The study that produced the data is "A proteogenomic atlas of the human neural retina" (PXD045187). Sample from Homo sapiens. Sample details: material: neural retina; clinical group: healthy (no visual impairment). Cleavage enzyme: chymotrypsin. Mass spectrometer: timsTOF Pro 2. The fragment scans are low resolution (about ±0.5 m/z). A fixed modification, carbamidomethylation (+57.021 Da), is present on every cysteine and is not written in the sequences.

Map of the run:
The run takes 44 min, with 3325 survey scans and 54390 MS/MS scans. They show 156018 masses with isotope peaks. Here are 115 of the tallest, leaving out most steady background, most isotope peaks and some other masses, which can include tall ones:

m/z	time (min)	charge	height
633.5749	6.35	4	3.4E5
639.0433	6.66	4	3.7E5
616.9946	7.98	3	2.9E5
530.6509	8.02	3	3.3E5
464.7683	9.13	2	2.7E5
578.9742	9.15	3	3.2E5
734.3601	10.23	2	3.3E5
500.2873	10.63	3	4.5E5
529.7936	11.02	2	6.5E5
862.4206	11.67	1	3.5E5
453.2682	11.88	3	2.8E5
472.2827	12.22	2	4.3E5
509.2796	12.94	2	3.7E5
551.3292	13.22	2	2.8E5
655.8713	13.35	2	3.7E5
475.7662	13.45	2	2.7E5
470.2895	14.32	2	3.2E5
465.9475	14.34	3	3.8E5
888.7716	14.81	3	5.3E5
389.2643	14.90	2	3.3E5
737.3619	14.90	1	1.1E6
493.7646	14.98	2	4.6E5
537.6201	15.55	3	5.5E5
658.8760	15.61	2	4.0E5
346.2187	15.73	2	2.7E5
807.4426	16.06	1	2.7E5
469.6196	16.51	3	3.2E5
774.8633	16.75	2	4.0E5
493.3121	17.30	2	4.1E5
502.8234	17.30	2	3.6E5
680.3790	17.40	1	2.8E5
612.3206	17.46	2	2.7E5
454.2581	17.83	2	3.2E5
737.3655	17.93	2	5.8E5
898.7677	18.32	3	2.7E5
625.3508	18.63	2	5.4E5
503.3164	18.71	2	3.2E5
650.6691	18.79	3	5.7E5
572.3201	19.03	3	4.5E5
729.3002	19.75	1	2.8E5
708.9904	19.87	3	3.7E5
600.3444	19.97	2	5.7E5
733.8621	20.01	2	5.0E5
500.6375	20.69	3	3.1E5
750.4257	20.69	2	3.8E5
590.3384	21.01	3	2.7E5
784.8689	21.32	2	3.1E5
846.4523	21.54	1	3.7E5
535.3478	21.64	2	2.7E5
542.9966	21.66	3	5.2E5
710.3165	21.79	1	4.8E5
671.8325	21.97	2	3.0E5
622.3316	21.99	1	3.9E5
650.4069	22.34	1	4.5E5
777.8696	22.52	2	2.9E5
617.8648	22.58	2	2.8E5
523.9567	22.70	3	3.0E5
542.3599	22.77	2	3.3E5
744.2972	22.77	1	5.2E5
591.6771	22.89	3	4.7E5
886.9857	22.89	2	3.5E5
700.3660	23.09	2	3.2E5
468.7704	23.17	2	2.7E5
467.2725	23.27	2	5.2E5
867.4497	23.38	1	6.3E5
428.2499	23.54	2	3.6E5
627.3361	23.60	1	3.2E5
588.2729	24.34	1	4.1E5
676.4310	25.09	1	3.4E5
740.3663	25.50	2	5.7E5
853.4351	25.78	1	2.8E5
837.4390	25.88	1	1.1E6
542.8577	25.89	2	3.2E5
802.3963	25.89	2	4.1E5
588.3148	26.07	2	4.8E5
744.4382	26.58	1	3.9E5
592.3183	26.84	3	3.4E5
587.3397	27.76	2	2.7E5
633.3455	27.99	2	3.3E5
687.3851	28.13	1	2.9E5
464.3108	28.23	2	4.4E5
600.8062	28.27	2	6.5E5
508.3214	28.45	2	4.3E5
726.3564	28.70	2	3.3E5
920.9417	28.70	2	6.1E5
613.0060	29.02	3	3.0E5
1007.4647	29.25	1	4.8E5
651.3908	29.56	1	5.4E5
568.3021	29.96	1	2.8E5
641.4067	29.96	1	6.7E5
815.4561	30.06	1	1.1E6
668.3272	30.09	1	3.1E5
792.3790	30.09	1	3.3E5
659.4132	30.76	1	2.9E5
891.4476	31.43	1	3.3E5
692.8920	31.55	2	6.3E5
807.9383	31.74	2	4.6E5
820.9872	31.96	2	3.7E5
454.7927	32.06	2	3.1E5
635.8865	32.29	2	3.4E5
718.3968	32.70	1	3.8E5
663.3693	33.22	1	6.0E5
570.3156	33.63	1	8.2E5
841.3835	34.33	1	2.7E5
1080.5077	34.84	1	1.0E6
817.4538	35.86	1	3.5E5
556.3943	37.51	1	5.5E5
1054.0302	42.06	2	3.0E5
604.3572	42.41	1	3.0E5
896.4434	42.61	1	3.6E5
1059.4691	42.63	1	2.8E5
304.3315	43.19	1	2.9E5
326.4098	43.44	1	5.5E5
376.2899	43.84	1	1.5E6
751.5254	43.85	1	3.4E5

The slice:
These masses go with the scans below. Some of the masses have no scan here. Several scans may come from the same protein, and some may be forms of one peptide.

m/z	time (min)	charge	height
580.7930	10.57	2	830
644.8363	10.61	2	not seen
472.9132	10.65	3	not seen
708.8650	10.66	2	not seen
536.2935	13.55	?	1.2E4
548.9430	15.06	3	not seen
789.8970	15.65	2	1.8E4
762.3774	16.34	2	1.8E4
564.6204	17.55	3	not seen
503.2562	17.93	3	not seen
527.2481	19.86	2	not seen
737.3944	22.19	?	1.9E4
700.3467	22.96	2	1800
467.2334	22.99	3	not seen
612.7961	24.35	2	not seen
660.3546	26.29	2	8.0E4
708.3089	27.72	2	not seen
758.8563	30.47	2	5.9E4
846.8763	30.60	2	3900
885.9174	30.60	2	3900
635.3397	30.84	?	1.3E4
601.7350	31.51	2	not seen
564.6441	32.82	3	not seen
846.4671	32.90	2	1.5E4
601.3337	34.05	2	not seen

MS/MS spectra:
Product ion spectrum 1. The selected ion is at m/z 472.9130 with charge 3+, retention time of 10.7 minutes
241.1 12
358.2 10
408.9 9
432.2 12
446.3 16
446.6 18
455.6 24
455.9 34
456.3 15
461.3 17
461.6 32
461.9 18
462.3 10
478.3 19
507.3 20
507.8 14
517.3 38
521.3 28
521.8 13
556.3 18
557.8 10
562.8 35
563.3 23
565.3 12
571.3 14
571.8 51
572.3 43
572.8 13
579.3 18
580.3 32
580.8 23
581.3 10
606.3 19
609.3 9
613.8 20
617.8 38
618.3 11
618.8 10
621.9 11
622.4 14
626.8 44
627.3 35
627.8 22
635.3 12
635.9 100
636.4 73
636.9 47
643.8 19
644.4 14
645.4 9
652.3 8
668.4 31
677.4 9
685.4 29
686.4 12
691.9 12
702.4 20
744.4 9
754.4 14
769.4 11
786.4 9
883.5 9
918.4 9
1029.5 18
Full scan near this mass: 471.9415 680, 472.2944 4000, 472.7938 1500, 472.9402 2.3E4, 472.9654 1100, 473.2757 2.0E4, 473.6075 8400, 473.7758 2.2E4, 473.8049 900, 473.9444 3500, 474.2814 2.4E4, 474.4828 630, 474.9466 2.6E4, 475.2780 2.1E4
Identified fragments: 702.4 = y6 | 652.3 = y11²⁺ | 517.3 = b4 | 521.3 = b9²⁺ | 571.8 = b10²⁺ | 635.9 = b11²⁺ | 455.9 = b8-H2O²⁺ | 562.8 = b10-H2O²⁺ | 626.8 = b11-H2O²⁺ | 358.2 = b6²⁺ or y3-H2O
Peptide matches:
- LKDCPTGRITQQ - very high
From: Recoverin (RCVRN, P35243)

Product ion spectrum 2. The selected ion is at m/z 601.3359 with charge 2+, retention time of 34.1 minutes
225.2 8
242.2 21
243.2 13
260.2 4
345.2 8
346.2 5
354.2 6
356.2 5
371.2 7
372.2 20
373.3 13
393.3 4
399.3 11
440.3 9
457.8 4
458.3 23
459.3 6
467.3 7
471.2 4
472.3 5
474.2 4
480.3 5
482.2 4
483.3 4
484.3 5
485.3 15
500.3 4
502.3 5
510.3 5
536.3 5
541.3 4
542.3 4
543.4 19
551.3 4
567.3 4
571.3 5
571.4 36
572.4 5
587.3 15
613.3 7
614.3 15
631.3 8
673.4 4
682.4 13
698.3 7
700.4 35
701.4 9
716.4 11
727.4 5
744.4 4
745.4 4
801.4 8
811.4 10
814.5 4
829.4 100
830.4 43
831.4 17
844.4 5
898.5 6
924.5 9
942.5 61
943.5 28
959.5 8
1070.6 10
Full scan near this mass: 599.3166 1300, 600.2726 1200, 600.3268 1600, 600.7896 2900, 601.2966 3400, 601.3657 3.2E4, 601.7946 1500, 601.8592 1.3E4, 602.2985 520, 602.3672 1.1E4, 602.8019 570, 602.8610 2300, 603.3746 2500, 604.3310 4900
Identified fragments: 260.2 = y2 | 373.3 = y3 | 502.3 = y4 | 631.3 = y5 | 744.4 = y6 | 345.2 = b3 | 458.3 = b4 | 571.4 = b5 | 700.4 = b6 | 829.4 = b7 | 942.5 = b8 | 1070.6 = b9 | 242.2 = y2-H2O | 356.2 = y3-NH3 | 484.3 = y4-H2O | 485.3 = y4-NH3 | 613.3 = y5-H2O | 614.3 = y5-NH3 | 727.4 = y6-NH3 | 440.3 = b4-H2O | 682.4 = b6-H2O | 811.4 = b7-H2O | 924.5 = b8-H2O | 543.4 = a5 | 801.4 = a7 | 459.3 = b4 isotope | 572.4 = b5 isotope | 701.4 = b6 isotope | 830.4 = b7 isotope | 943.5 = b8 isotope
Peptide matches:
- SKEILEELQL - very high
From: Recoverin (RCVRN, P35243)

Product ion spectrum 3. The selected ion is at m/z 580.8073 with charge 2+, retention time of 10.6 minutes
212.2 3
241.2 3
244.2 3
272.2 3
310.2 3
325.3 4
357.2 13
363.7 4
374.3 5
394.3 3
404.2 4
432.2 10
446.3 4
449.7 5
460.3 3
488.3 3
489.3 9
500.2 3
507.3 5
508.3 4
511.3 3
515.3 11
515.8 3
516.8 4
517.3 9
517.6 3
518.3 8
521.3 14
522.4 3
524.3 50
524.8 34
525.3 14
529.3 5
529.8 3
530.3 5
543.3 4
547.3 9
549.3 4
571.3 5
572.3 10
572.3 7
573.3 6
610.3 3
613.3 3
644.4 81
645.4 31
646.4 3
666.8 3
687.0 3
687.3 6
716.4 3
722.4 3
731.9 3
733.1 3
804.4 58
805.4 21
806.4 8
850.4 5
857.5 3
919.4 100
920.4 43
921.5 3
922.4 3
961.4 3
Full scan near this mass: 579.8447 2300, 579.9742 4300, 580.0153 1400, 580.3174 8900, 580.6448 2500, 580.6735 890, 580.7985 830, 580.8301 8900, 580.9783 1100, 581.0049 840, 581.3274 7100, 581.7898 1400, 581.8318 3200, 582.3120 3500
Compared with scan 1, the neutral mass is about 256.12 Da lighter. Recurring here: that scan's b4 and b9²⁺. Moved by the same mass, divided by the ion's charge: scan 1's y6 to 446.3 (y4 here), y11²⁺ to 524.3 (y9²⁺ here).
Identified fragments: 446.3 = y4 | 547.3 = y5 | 644.4 = y6 | 804.4 = y7 | 919.4 = y8 | 524.3 = y9²⁺ | 357.2 = b3 | 517.3 = b4 | 521.3 = b9²⁺ | 529.3 = y5-H2O | 530.3 = y5-NH3 | 515.3 = y9-H2O²⁺ | 500.2 = b4-NH3 | 489.3 = a4 | 645.4 = y6 isotope | 805.4 = y7 isotope | 920.4 = y8 isotope
Peptide matches:
- LKDCPTGRIT - very high
From: Recoverin (RCVRN, P35243)

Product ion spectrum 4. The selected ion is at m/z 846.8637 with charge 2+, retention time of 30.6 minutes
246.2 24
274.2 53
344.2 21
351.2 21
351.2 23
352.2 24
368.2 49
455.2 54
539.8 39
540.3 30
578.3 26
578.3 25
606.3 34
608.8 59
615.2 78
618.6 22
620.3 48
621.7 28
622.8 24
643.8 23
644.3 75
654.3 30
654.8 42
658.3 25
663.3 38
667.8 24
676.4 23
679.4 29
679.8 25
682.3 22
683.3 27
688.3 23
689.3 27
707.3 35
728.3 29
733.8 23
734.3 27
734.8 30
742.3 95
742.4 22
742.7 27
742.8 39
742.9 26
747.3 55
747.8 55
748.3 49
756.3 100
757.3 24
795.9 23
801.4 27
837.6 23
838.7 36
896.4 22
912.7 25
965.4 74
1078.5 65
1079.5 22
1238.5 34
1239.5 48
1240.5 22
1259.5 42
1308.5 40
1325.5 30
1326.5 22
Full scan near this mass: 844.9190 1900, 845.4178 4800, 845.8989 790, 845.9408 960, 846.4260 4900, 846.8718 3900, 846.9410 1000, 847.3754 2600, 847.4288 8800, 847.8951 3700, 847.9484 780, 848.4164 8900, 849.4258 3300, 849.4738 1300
Identified fragments: 368.2 = y2 | 455.2 = y3 | 615.2 = y4 | 728.3 = y5 | 344.2 = b3 | 578.3 = b5 | 707.3 = b6 | 965.4 = b8 | 1078.5 = b9 | 539.8 = b9²⁺ | 1238.5 = b10 | 1325.5 = b11 | 663.3 = b11²⁺ | 756.3 = b12²⁺ | 351.2 = y2-NH3 | 689.3 = b6-H2O | 1308.5 = b11-NH3 | 679.4 = a6 | 1079.5 = b9 isotope | 1326.5 = b11 isotope
Peptide matches:
- NTKFSEEELCSWY - very high
From: Recoverin (RCVRN, P35243)

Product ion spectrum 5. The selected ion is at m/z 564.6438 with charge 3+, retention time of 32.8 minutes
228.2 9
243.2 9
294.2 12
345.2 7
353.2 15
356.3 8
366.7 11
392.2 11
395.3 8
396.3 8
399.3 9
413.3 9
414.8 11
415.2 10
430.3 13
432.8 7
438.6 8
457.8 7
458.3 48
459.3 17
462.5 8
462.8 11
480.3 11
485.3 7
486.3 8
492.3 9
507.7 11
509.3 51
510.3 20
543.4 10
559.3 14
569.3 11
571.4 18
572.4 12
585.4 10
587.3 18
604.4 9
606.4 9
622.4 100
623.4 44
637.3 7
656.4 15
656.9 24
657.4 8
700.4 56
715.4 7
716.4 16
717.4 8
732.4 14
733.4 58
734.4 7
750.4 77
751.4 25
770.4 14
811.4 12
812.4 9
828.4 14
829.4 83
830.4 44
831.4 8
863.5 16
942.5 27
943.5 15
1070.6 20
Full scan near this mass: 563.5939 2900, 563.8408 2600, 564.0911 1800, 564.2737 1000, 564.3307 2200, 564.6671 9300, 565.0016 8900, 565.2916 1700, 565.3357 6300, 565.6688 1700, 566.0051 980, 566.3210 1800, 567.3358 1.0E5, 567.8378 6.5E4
Compared with scan 2, the neutral mass is about 490.25 Da heavier. Recurring here: scan 2's b3, b4, b5, b6, b7, b8 and b9. Shifted by that mass: that scan's y2 to 750.4 (y6 here), y3 to 863.5 (y7 here).
Identified fragments: 294.2 = y2 | 395.3 = y3 | 509.3 = y4 | 622.4 = y5 | 750.4 = y6 | 863.5 = y7 | 345.2 = b3 | 458.3 = b4 | 571.4 = b5 | 700.4 = b6 | 829.4 = b7 | 415.2 = b7²⁺ | 942.5 = b8 | 1070.6 = b9 | 492.3 = y4-NH3 | 604.4 = y5-H2O | 732.4 = y6-H2O | 733.4 = y6-NH3 | 811.4 = b7-H2O | 462.8 = b8-H2O²⁺ | 430.3 = a4 | 543.4 = a5 | 459.3 = b4 isotope | 510.3 = y4 isotope | 623.4 = y5 isotope | 734.4 = y6-NH3 isotope | 751.4 = y6 isotope | 830.4 = b7 isotope | 943.5 = b8 isotope
Peptide matches:
- SKEILEELQLNTKF - very high
From: Recoverin (RCVRN, P35243)

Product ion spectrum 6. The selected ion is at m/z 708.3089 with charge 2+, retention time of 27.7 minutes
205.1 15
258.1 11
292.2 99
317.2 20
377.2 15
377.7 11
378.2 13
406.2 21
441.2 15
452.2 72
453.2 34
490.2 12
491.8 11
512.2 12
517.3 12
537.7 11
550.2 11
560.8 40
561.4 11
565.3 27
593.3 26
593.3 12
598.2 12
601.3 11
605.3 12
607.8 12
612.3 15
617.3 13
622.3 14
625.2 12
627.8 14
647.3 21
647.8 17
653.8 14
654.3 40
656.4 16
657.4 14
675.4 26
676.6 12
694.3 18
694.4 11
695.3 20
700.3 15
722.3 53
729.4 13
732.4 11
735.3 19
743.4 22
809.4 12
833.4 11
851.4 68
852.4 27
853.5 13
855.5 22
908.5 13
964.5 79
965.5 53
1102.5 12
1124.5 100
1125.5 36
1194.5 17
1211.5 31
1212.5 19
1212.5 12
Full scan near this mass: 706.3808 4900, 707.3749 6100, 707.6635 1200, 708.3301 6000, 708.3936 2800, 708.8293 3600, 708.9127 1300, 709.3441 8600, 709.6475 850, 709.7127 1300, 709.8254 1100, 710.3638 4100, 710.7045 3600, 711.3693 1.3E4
Identified fragments: 205.1 = y1 | 292.2 = y2 | 452.2 = y3 | 565.3 = y4 | 694.3 = y5 | 377.2 = b3 | 593.3 = b5 | 722.3 = b6 | 851.4 = b7 | 964.5 = b8 | 1124.5 = b9 | 1211.5 = b10 | 833.4 = b7-H2O | 1194.5 = b10-NH3 | 852.4 = b7 isotope | 965.5 = b8 isotope | 1125.5 = b9 isotope | 1212.5 = b10 isotope
Peptide matches:
- TKFSEEELCSW - very high
From: Recoverin (RCVRN, P35243)

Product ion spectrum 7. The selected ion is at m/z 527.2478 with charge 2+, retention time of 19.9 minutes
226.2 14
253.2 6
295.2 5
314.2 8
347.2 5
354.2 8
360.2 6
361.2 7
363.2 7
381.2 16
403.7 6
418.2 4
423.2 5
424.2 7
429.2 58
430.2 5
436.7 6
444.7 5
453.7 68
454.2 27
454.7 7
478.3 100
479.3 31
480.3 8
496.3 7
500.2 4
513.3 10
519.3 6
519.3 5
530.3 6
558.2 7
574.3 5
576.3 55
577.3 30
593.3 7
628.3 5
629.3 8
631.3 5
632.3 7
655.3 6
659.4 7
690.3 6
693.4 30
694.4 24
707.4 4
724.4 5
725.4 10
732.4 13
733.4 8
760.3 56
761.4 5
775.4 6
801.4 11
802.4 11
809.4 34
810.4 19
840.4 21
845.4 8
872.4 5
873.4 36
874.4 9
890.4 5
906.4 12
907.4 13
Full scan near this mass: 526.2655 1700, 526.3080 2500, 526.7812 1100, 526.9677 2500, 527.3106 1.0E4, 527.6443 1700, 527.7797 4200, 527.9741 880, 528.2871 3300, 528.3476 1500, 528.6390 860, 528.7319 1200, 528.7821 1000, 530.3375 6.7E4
Identified fragments: 253.2 = y2 | 381.2 = y3 | 478.3 = y4 | 593.3 = y5 | 694.4 = y6 | 809.4 = y7 | 906.4 = y8 | 453.7 = y8²⁺ | 360.2 = b3 | 576.3 = b5 | 801.4 = b7 | 872.4 = b8 | 363.2 = y3-H2O | 558.2 = b5-H2O | 655.3 = b6-H2O | 479.3 = y4 isotope | 810.4 = y7 isotope
Peptide matches:
- FPDTDPKAY - very high
From: Recoverin (RCVRN, P35243)

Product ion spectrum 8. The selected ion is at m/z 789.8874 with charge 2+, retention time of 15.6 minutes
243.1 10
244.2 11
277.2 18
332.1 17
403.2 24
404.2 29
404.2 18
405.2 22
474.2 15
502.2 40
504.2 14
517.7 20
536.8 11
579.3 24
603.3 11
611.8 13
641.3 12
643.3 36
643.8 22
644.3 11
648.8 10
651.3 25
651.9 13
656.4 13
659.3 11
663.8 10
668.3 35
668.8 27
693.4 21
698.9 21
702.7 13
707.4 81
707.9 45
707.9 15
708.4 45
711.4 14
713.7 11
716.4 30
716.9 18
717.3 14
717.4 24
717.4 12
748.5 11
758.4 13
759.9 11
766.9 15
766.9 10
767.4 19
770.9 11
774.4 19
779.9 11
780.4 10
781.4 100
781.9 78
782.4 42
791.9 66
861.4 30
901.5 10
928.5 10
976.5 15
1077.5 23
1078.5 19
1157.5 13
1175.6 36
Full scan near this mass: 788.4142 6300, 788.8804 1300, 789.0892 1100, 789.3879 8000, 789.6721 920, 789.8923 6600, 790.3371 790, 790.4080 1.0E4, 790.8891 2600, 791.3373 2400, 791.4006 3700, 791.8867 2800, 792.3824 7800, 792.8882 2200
Identified fragments: 651.3 = y5 | 1175.6 = y10 | 668.3 = y11²⁺ | 244.2 = b2 | 404.2 = b3 | 659.3 = b6 | 928.5 = b8 | 1157.5 = b10 | 643.3 = b11²⁺ | 707.4 = b12²⁺ | 277.2 = y2-NH3 | 641.3 = b6-H2O
Peptide matches:
- KDCPTGRITQQQF - very high
From: Recoverin (RCVRN, P35243)

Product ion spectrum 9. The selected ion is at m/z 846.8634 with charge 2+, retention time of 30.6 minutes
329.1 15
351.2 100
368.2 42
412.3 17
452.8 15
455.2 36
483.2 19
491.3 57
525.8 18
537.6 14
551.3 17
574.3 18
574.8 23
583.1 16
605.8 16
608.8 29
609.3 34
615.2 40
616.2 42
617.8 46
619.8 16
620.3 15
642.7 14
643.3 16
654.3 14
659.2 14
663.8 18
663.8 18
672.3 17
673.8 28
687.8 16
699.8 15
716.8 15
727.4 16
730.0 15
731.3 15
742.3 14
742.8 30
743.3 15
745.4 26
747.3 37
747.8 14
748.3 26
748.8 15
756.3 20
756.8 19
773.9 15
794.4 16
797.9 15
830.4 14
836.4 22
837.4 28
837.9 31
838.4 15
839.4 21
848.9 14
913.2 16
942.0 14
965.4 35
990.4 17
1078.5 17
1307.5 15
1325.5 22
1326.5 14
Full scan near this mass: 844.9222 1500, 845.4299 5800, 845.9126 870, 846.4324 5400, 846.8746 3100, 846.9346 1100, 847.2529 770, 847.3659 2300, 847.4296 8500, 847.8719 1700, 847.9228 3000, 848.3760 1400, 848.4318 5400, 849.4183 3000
The same precursor as scan 4 and at about the same time. Recurring here: that scan's b8, b9, b11, y2, y3 and y4.
Identified fragments: 368.2 = y2 | 455.2 = y3 | 615.2 = y4 | 491.3 = b4 | 836.4 = b7 | 965.4 = b8 | 1078.5 = b9 | 1325.5 = b11 | 1307.5 = b11-H2O | 837.9 = parent-H2O²⁺ | 1326.5 = b11 isotope
Peptide matches:
- NTKFSEEELCSWY - very high
From: Recoverin (RCVRN, P35243)

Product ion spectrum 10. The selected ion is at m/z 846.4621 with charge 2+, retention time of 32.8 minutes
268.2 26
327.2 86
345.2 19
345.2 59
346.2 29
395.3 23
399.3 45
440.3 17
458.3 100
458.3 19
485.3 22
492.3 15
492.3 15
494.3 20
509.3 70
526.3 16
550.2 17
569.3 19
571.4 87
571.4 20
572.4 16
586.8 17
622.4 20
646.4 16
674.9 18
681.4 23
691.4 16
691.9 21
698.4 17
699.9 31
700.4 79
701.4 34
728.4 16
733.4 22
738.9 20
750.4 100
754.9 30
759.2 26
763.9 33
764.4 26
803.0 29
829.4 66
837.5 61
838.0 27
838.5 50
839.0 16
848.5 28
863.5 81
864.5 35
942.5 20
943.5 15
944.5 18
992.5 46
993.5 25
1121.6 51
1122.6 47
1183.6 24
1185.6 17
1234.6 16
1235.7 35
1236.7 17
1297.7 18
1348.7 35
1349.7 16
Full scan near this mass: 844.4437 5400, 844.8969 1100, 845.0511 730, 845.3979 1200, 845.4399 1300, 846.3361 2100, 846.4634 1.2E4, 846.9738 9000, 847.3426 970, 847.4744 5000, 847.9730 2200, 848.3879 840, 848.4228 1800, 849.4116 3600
The same neutral mass as scan 5, in a different charge state and at about the same time. Recurring here: that scan's b6, b7, b8, y3, y4, y5, y6 and y7.
Identified fragments: 395.3 = y3 | 509.3 = y4 | 622.4 = y5 | 750.4 = y6 | 863.5 = y7 | 992.5 = y8 | 1121.6 = y9 | 1234.6 = y10 | 738.9 = y12²⁺ | 803.0 = y13²⁺ | 345.2 = b3 | 458.3 = b4 | 571.4 = b5 | 700.4 = b6 | 829.4 = b7 | 942.5 = b8 | 1183.6 = b10 | 1297.7 = b11 | 699.9 = b12²⁺ | 763.9 = b13²⁺ | 492.3 = y4-NH3 | 733.4 = y6-NH3 | 327.2 = b3-H2O | 440.3 = b4-H2O | 837.5 = parent-H2O²⁺ | 701.4 = b6 isotope | 864.5 = y7 isotope | 993.5 = y8 isotope
Peptide matches:
- SKEILEELQLNTKF - very high
From: Recoverin (RCVRN, P35243)

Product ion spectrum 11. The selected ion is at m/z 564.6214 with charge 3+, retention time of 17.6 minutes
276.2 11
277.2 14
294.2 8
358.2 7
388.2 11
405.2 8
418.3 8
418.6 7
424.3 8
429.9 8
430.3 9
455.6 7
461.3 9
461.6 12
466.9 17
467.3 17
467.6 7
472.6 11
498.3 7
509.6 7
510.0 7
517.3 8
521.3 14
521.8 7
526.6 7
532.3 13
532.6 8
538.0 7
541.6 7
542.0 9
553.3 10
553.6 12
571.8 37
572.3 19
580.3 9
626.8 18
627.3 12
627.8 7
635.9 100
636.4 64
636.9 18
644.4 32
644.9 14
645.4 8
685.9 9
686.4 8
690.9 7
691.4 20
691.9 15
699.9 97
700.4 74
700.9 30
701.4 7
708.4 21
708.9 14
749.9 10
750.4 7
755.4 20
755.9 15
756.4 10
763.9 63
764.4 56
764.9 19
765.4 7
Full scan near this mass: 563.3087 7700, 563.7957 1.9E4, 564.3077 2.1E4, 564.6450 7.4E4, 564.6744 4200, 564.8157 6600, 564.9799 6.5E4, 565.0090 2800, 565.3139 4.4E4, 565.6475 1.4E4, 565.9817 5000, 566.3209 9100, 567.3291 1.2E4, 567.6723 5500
Relative to scan 8, this peptide measures about 113.08 Da heavier. Shifted by that mass, divided by the ion's charge: scan 8's b3 to 517.3 (b4 here), b11²⁺ to 699.9 (b12²⁺ here), b12²⁺ to 763.9 (b13²⁺ here), y5 to 764.4 (y6 here).
Identified fragments: 294.2 = y2 | 764.4 = y6 | 517.3 = b4 | 571.8 = b10²⁺ | 635.9 = b11²⁺ | 699.9 = b12²⁺ | 763.9 = b13²⁺ | 276.2 = y2-H2O | 277.2 = y2-NH3 | 405.2 = y3-NH3 | 532.3 = y4-H2O
Peptide matches:
- LKDCPTGRITQQQF - very high
From: Recoverin (RCVRN, P35243)

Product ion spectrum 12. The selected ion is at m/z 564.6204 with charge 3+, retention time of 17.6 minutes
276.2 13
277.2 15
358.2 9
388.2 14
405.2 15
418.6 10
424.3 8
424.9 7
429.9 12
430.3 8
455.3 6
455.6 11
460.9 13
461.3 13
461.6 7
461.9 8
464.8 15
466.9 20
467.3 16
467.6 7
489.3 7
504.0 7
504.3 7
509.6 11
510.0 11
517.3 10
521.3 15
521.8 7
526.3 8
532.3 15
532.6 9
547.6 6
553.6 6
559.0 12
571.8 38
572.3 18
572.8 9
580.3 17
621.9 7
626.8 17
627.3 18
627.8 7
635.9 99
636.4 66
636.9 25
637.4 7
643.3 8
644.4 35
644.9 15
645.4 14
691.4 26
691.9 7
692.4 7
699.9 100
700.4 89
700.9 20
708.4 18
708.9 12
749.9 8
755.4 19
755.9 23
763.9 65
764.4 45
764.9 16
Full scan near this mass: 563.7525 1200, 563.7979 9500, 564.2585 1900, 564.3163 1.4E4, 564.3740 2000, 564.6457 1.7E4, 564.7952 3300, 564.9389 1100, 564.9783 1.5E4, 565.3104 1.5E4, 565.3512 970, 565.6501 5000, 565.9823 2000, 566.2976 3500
The same precursor as scan 11 and at about the same time. Shared peaks include scan 11's b4, b10²⁺, b11²⁺, b12²⁺, b13²⁺ and y6.
Identified fragments: 764.4 = y6 | 460.9 = y7²⁺ | 517.3 = b4 | 358.2 = b6²⁺ | 464.8 = b8²⁺ | 571.8 = b10²⁺ | 635.9 = b11²⁺ | 699.9 = b12²⁺ | 763.9 = b13²⁺ | 276.2 = y2-H2O | 277.2 = y2-NH3 | 405.2 = y3-NH3 | 532.3 = y4-H2O
Peptide matches:
- LKDCPTGRITQQQF - very high
From: Recoverin (RCVRN, P35243)

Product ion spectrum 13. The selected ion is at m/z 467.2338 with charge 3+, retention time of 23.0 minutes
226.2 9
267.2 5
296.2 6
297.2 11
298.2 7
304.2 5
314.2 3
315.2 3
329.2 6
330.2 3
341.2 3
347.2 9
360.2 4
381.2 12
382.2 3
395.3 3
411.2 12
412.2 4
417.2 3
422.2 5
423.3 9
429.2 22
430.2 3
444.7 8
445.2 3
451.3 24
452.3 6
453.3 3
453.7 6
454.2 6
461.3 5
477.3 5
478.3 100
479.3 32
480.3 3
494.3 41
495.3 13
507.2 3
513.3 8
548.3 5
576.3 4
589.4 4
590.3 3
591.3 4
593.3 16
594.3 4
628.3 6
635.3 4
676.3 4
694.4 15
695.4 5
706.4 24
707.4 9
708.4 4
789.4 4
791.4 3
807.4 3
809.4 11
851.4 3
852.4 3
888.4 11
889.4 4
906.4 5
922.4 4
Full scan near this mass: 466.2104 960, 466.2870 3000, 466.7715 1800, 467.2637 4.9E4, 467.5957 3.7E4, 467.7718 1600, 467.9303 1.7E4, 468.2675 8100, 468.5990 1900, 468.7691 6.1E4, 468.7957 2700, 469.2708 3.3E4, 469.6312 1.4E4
Compared with scan 7, the neutral mass is about 346.20 Da heavier. Shared peaks include scan 7's y3, y4, y5, y6, y7, y8 and y8²⁺. Shifted by that mass: scan 7's b3 to 706.4 (b6 here), b5 to 922.4 (b8 here).
Identified fragments: 381.2 = y3 | 478.3 = y4 | 593.3 = y5 | 297.2 = y5²⁺ | 694.4 = y6 | 809.4 = y7 | 906.4 = y8 | 453.7 = y8²⁺ | 347.2 = b3 | 494.3 = b4 | 591.3 = b5 | 706.4 = b6 | 807.4 = b7 | 922.4 = b8 | 576.3 = y5-NH3 | 888.4 = y8-H2O | 444.7 = y8-H2O²⁺ | 329.2 = b3-H2O | 477.3 = b4-NH3 | 789.4 = b7-H2O | 382.2 = y3 isotope | 479.3 = y4 isotope | 495.3 = b4 isotope | 594.3 = y5 isotope | 695.4 = y6 isotope | 707.4 = b6 isotope
Peptide matches:
- AKFFPDTDPKAY - very high
From: Recoverin (RCVRN, P35243)

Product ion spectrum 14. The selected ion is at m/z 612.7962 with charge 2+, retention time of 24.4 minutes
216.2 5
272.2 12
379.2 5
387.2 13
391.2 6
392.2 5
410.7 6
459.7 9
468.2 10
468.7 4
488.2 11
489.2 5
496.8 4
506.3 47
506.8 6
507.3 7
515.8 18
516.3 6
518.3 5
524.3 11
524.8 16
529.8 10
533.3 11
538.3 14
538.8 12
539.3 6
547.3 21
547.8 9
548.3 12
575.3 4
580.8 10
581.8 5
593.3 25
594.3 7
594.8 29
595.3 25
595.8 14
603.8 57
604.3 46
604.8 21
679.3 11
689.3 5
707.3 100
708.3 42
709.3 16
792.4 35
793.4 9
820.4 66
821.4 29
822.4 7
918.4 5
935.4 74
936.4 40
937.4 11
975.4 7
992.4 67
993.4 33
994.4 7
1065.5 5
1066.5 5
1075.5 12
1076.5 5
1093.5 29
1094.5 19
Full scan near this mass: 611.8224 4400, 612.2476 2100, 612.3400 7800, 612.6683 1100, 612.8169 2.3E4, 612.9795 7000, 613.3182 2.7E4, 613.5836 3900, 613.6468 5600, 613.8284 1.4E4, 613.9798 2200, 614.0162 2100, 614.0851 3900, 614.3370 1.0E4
Identified fragments: 518.3 = y5 | 391.2 = b3 | 506.3 = b4 | 593.3 = b5 | 707.3 = b6 | 820.4 = b7 | 410.7 = b7²⁺ | 935.4 = b8 | 468.2 = b8²⁺ | 992.4 = b9 | 496.8 = b9²⁺ | 1093.5 = b10 | 547.3 = b10²⁺ | 272.2 = y3-H2O | 387.2 = y4-H2O | 488.2 = b4-H2O | 575.3 = b5-H2O | 689.3 = b6-H2O | 918.4 = b8-NH3 | 975.4 = b9-NH3 | 1075.5 = b10-H2O | 216.2 = a2 | 679.3 = a6 | 1065.5 = a10 | 603.8 = parent-H2O²⁺ | 594.3 = b5 isotope | 708.3 = b6 isotope | 821.4 = b7 isotope | 936.4 = b8 isotope | 993.4 = b9 isotope | 1094.5 = b10 isotope
Peptide matches:
- RSFDSNLDGTL - very high
From: Recoverin (RCVRN, P35243)

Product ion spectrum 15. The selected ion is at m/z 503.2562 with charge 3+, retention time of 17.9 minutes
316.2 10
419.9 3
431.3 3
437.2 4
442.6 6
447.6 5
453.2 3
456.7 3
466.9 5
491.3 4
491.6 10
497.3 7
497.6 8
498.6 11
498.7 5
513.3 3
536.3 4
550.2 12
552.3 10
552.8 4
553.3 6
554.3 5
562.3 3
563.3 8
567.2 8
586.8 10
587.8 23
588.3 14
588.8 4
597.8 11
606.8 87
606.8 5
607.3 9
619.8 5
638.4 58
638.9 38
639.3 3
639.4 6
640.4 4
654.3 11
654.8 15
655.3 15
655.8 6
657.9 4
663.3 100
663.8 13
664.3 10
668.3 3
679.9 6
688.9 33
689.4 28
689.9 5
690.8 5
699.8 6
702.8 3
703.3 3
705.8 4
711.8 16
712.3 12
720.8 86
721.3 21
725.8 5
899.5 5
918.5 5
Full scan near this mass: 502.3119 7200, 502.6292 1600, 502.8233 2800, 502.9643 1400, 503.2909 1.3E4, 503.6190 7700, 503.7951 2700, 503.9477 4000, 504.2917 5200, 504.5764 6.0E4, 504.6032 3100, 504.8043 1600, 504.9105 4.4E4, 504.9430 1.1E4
Identified fragments: 703.3 = y5 | 918.5 = y7 | 552.3 = y9²⁺ | 638.4 = y11²⁺ | 688.9 = y12²⁺ | 316.2 = b3-H2O or y2-H2O | 587.8 = y10²⁺ or b11²⁺
Peptide matches:
- MTTAGKTNQKLEW - very high
From: Recoverin (RCVRN, P35243)

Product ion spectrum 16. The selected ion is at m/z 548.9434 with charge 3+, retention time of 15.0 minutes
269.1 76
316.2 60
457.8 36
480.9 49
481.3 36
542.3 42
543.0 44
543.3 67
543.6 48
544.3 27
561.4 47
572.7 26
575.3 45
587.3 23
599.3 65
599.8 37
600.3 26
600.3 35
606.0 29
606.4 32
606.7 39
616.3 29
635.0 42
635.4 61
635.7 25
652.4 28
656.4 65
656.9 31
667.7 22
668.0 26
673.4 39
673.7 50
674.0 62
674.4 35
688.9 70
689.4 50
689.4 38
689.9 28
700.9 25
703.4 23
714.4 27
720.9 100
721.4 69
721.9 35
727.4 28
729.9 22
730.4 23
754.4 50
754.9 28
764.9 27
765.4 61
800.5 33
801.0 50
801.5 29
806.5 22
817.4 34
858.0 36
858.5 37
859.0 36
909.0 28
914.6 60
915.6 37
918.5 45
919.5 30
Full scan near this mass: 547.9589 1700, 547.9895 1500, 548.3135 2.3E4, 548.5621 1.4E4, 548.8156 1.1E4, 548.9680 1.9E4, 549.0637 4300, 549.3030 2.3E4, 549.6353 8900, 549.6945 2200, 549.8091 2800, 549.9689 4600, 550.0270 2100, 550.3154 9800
Relative to scan 15, the neutral mass is about 137.06 Da heavier. The peaks in common include scan 15's y5, y7 and y12²⁺.
Identified fragments: 575.3 = y4 | 703.4 = y5 | 817.4 = y6 | 918.5 = y7 | 688.9 = y12²⁺ | 754.4 = y13²⁺ | 269.1 = b2 | 542.3 = b5 | 599.3 = b6 | 727.4 = b7 | 599.8 = b11²⁺ | 656.4 = b12²⁺ | 720.9 = b13²⁺ | 543.0 = parent-H2O³⁺ | 919.5 = y7 isotope
Peptide matches:
- HMTTAGKTNQKLEW - very high
From: Recoverin (RCVRN, P35243)

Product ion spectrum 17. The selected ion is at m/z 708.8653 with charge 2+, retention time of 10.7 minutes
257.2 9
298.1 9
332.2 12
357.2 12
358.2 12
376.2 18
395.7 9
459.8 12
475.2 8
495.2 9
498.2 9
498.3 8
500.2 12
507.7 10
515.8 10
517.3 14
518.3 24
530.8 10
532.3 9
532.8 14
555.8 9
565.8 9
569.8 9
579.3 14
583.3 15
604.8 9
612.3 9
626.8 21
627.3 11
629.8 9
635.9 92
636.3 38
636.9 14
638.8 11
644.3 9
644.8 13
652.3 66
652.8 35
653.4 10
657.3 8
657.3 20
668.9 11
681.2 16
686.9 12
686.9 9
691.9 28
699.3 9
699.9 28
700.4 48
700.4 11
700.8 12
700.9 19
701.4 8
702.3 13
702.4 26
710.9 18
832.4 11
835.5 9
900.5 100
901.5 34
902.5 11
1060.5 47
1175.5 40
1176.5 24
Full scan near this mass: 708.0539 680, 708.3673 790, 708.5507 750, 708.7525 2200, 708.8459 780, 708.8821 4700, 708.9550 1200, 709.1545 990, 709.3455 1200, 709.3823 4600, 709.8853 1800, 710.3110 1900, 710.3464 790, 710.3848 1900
Same neutral mass as scan 1, in a different charge state and at about the same time. Recurring here: that scan's b4, b11²⁺, y6 and y11²⁺.
Identified fragments: 376.2 = y3 | 702.4 = y6 | 900.5 = y8 | 1060.5 = y9 | 530.8 = y9²⁺ | 1175.5 = y10 | 652.3 = y11²⁺ | 357.2 = b3 | 517.3 = b4 | 635.9 = b11²⁺ | 257.2 = y2-H2O | 500.2 = b4-NH3 | 699.9 = parent-H2O²⁺ | 901.5 = y8 isotope | 1176.5 = y10 isotope
Peptide matches:
- LKDCPTGRITQQ - very high
From: Recoverin (RCVRN, P35243)

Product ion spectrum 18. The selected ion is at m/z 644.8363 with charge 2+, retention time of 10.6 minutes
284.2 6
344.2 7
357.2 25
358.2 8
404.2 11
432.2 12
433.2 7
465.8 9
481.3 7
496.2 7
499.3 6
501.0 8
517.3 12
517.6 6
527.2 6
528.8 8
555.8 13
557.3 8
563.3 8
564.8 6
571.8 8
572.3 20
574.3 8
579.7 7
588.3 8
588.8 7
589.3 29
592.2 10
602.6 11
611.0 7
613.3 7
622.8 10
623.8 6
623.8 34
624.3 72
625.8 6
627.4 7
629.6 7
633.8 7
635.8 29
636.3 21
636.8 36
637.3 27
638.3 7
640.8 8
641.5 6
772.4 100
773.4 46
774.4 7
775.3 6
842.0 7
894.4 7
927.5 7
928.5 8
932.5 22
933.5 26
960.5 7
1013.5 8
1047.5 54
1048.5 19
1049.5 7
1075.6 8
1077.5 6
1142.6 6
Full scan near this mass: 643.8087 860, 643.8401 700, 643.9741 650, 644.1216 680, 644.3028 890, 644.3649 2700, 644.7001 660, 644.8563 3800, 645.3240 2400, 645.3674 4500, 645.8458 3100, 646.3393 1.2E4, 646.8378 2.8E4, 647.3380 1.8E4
Relative to scan 3, the neutral mass is about 128.06 Da heavier. The peaks in common include that scan's b3. Moved by the same mass, divided by the ion's charge: that scan's y4 to 574.3 (y5 here), y6 to 772.4 (y7 here), y7 to 932.5 (y8 here), y8 to 1047.5 (y9 here), y9²⁺ to 588.3 (y10²⁺ here).
Identified fragments: 574.3 = y5 | 772.4 = y7 | 932.5 = y8 | 1047.5 = y9 | 588.3 = y10²⁺ | 357.2 = b3 | 928.5 = b8 | 1142.6 = b10 | 344.2 = y3-NH3 | 557.3 = y5-NH3 | 1013.5 = a9 | 517.3 = b4 or y4 | 635.8 = parent-H2O²⁺ | 636.8 = parent-NH3²⁺ | 358.2 = b3 isotope | 773.4 = y7 isotope | 1048.5 = y9 isotope
Peptide matches:
- LKDCPTGRITQ - very high
From: Recoverin (RCVRN, P35243)

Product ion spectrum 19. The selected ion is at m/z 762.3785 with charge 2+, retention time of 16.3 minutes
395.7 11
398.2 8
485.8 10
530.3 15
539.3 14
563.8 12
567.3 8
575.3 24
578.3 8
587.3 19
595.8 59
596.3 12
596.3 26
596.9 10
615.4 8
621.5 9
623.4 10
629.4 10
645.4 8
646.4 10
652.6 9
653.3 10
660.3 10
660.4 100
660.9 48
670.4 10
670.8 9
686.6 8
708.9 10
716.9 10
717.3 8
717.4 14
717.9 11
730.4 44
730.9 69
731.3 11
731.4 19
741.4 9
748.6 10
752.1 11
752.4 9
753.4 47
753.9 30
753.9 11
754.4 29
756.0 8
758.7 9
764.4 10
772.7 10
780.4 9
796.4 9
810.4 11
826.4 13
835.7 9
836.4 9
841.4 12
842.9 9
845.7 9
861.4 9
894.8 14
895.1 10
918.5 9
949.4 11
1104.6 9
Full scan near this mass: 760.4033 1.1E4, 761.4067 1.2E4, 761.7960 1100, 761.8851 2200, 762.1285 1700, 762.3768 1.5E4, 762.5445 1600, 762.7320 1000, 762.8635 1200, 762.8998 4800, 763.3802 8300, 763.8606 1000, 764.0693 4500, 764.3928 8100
Compared with scan 16, the neutral mass is about 121.07 Da lighter. Recurring here: scan 16's y4 and y7. Shifted by that mass, divided by the ion's charge: that scan's b12²⁺ to 595.8 (b11²⁺ here), b13²⁺ to 660.4 (b12²⁺ here).
Identified fragments: 575.3 = y4 | 918.5 = y7 | 949.4 = b9 | 595.8 = b11²⁺ | 660.4 = b12²⁺ | 753.4 = parent-H2O²⁺
Peptide matches:
- M[Oxidation]TTAGKTNQKLEW - very high
From: Recoverin (RCVRN, P35243)

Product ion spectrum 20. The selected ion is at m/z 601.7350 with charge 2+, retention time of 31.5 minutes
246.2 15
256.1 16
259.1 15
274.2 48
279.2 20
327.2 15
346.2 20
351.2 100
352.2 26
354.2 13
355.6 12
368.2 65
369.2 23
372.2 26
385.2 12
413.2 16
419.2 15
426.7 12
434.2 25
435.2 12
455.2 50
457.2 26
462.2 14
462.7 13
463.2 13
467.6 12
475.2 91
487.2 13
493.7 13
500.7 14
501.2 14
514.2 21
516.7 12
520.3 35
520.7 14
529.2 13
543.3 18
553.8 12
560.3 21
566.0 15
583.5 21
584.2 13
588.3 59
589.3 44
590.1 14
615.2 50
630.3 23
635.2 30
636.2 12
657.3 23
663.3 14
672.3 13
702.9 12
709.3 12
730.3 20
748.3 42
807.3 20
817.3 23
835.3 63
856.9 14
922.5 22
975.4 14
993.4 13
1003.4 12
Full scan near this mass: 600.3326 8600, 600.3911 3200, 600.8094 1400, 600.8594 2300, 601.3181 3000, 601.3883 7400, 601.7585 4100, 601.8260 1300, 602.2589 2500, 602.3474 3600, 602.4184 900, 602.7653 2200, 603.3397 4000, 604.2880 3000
Compared with scan 9, this peptide measures about 490.26 Da lighter. Shared peaks include scan 9's y2, y3 and y4. Shifted by that mass: that scan's b7 to 346.2 (b3 here), b8 to 475.2 (b4 here), b9 to 588.3 (b5 here), b11 to 835.3 (b7 here).
Identified fragments: 368.2 = y2 | 455.2 = y3 | 615.2 = y4 | 346.2 = b3 | 475.2 = b4 | 588.3 = b5 | 748.3 = b6 | 835.3 = b7 | 457.2 = b4-H2O | 730.3 = b6-H2O | 817.3 = b7-H2O | 1003.4 = b8-H2O | 369.2 = y2 isotope
Peptide matches:
- SEEELCSWY - very high
From: Recoverin (RCVRN, P35243)

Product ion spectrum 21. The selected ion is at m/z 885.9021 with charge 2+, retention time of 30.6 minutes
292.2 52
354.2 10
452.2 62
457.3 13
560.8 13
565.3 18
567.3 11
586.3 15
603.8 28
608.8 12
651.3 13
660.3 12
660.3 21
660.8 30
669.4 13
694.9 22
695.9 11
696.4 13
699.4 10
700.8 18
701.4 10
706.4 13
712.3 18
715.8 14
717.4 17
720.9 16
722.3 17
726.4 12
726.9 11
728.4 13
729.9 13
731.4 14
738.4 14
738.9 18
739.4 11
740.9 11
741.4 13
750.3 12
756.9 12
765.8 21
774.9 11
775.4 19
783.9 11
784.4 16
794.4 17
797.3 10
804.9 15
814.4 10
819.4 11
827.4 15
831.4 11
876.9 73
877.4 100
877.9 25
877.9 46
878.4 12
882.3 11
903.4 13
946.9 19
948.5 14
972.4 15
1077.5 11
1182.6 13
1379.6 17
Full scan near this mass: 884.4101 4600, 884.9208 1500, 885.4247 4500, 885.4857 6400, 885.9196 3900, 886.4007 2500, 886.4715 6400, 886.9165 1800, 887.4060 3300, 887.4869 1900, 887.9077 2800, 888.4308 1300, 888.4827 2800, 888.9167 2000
Against scan 6, this peptide measures about 355.19 Da heavier. Recurring here: scan 6's y2, y3 and y4. Moved by the same mass: that scan's b5 to 948.5 (b8 here), b6 to 1077.5 (b9 here).
Identified fragments: 292.2 = y2 | 452.2 = y3 | 565.3 = y4 | 457.3 = b4 | 819.4 = b7 | 948.5 = b8 | 1077.5 = b9 | 567.3 = b5-H2O | 876.9 = parent-H2O²⁺
Peptide matches:
- QLNTKFSEEELCSW - very high
From: Recoverin (RCVRN, P35243)

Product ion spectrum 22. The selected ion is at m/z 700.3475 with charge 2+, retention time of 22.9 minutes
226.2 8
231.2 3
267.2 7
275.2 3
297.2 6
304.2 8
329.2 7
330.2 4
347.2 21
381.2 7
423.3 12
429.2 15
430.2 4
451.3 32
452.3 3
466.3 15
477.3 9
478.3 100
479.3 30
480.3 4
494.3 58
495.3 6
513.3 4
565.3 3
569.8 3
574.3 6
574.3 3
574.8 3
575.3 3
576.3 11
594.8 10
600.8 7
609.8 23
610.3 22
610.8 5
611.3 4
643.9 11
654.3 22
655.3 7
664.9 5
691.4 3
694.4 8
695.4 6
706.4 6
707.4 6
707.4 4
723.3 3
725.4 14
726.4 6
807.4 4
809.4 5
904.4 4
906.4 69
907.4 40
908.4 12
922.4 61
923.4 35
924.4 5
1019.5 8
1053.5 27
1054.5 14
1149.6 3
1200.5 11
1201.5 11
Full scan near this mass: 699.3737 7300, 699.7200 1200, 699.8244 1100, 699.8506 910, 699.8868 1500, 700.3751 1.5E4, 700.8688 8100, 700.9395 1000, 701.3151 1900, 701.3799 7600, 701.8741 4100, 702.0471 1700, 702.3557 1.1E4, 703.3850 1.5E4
Same neutral mass as scan 13, at another charge and at about the same time. Recurring here: scan 13's b6, b7, b8, y3, y4, y6, y7 and y8.
Identified fragments: 381.2 = y3 | 478.3 = y4 | 694.4 = y6 | 809.4 = y7 | 906.4 = y8 | 1053.5 = y9 | 1200.5 = y10 | 664.9 = y11²⁺ | 347.2 = b3 | 494.3 = b4 | 706.4 = b6 | 807.4 = b7 | 922.4 = b8 | 1019.5 = b9 | 609.8 = b11²⁺ | 576.3 = y5-NH3 | 329.2 = b3-H2O | 477.3 = b4-NH3 | 574.3 = b5-NH3 | 904.4 = b8-H2O | 466.3 = a4 | 691.4 = parent-H2O²⁺ | 479.3 = y4 isotope | 495.3 = b4 isotope | 907.4 = y8 isotope | 923.4 = b8 isotope | 1054.5 = y9 isotope
Peptide matches:
- AKFFPDTDPKAY - very high
From: Recoverin (RCVRN, P35243)

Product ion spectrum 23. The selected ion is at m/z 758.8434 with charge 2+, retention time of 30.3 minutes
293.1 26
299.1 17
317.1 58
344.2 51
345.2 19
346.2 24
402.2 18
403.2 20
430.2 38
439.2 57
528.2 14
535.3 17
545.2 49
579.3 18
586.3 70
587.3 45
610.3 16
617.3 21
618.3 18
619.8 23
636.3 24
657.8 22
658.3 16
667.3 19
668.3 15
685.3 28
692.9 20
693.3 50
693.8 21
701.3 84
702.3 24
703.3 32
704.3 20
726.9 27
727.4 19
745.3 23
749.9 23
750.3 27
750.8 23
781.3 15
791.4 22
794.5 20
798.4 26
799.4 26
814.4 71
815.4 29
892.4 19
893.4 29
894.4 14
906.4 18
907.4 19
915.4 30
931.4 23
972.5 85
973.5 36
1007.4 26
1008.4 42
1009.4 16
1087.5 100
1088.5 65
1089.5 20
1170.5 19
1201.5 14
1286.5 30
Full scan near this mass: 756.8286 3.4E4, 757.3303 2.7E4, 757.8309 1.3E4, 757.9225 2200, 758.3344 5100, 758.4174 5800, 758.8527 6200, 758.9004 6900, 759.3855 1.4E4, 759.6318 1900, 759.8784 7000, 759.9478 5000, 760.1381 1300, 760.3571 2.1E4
Identified fragments: 439.2 = y3 | 586.3 = y4 | 701.3 = y5 | 814.4 = y6 | 915.4 = y7 | 972.5 = y8 | 1087.5 = y9 | 657.8 = y11²⁺ | 317.1 = b3 | 430.2 = b4 | 545.2 = b5 | 703.3 = b7 | 931.4 = b9 | 293.1 = y2-H2O | 299.1 = b3-H2O | 528.2 = b5-NH3 | 685.3 = b7-H2O | 798.4 = b8-H2O | 402.2 = a4 | 749.9 = parent-H2O²⁺ | 702.3 = y5 isotope | 815.4 = y6 isotope | 973.5 = y8 isotope | 1088.5 = y9 isotope
Peptide matches:
- DSNLDGTLDFKEY - very high
From: Recoverin (RCVRN, P35243)

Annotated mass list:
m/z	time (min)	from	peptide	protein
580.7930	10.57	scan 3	LKDCPTGRIT	RCVRN
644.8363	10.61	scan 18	LKDCPTGRITQ	RCVRN
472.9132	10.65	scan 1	LKDCPTGRITQQ	RCVRN
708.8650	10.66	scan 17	LKDCPTGRITQQ	RCVRN
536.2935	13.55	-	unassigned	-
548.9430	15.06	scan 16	HMTTAGKTNQKLEW	RCVRN
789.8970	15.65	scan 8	KDCPTGRITQQQF	RCVRN
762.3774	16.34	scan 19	M[Oxidation]TTAGKTNQKLEW	RCVRN
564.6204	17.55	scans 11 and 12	LKDCPTGRITQQQF	RCVRN
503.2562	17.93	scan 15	MTTAGKTNQKLEW	RCVRN
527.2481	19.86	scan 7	FPDTDPKAY	RCVRN
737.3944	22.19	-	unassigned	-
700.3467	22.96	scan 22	AKFFPDTDPKAY	RCVRN
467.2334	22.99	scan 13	AKFFPDTDPKAY	RCVRN
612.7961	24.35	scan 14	RSFDSNLDGTL	RCVRN
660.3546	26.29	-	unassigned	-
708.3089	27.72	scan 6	TKFSEEELCSW	RCVRN
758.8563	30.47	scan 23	DSNLDGTLDFKEY	RCVRN
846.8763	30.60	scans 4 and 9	NTKFSEEELCSWY	RCVRN
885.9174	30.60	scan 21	QLNTKFSEEELCSW	RCVRN
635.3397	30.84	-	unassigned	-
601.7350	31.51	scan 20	SEEELCSWY	RCVRN
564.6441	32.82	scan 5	SKEILEELQLNTKF	RCVRN
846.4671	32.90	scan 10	SKEILEELQLNTKF	RCVRN
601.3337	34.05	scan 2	SKEILEELQL	RCVRN

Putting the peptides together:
- Scans 1, 2, 3, 4, 5, 6, 7, 8, 9, 10, 11, 12, 13, 14, 15, 16, 17, 18, 19, 20, 21, 22 and 23: 17 peptides of Recoverin (RCVRN, P35243). These scans cover residues 10-32, 36-49, 54-65, 71-86 and 91-104 of its 200 residues.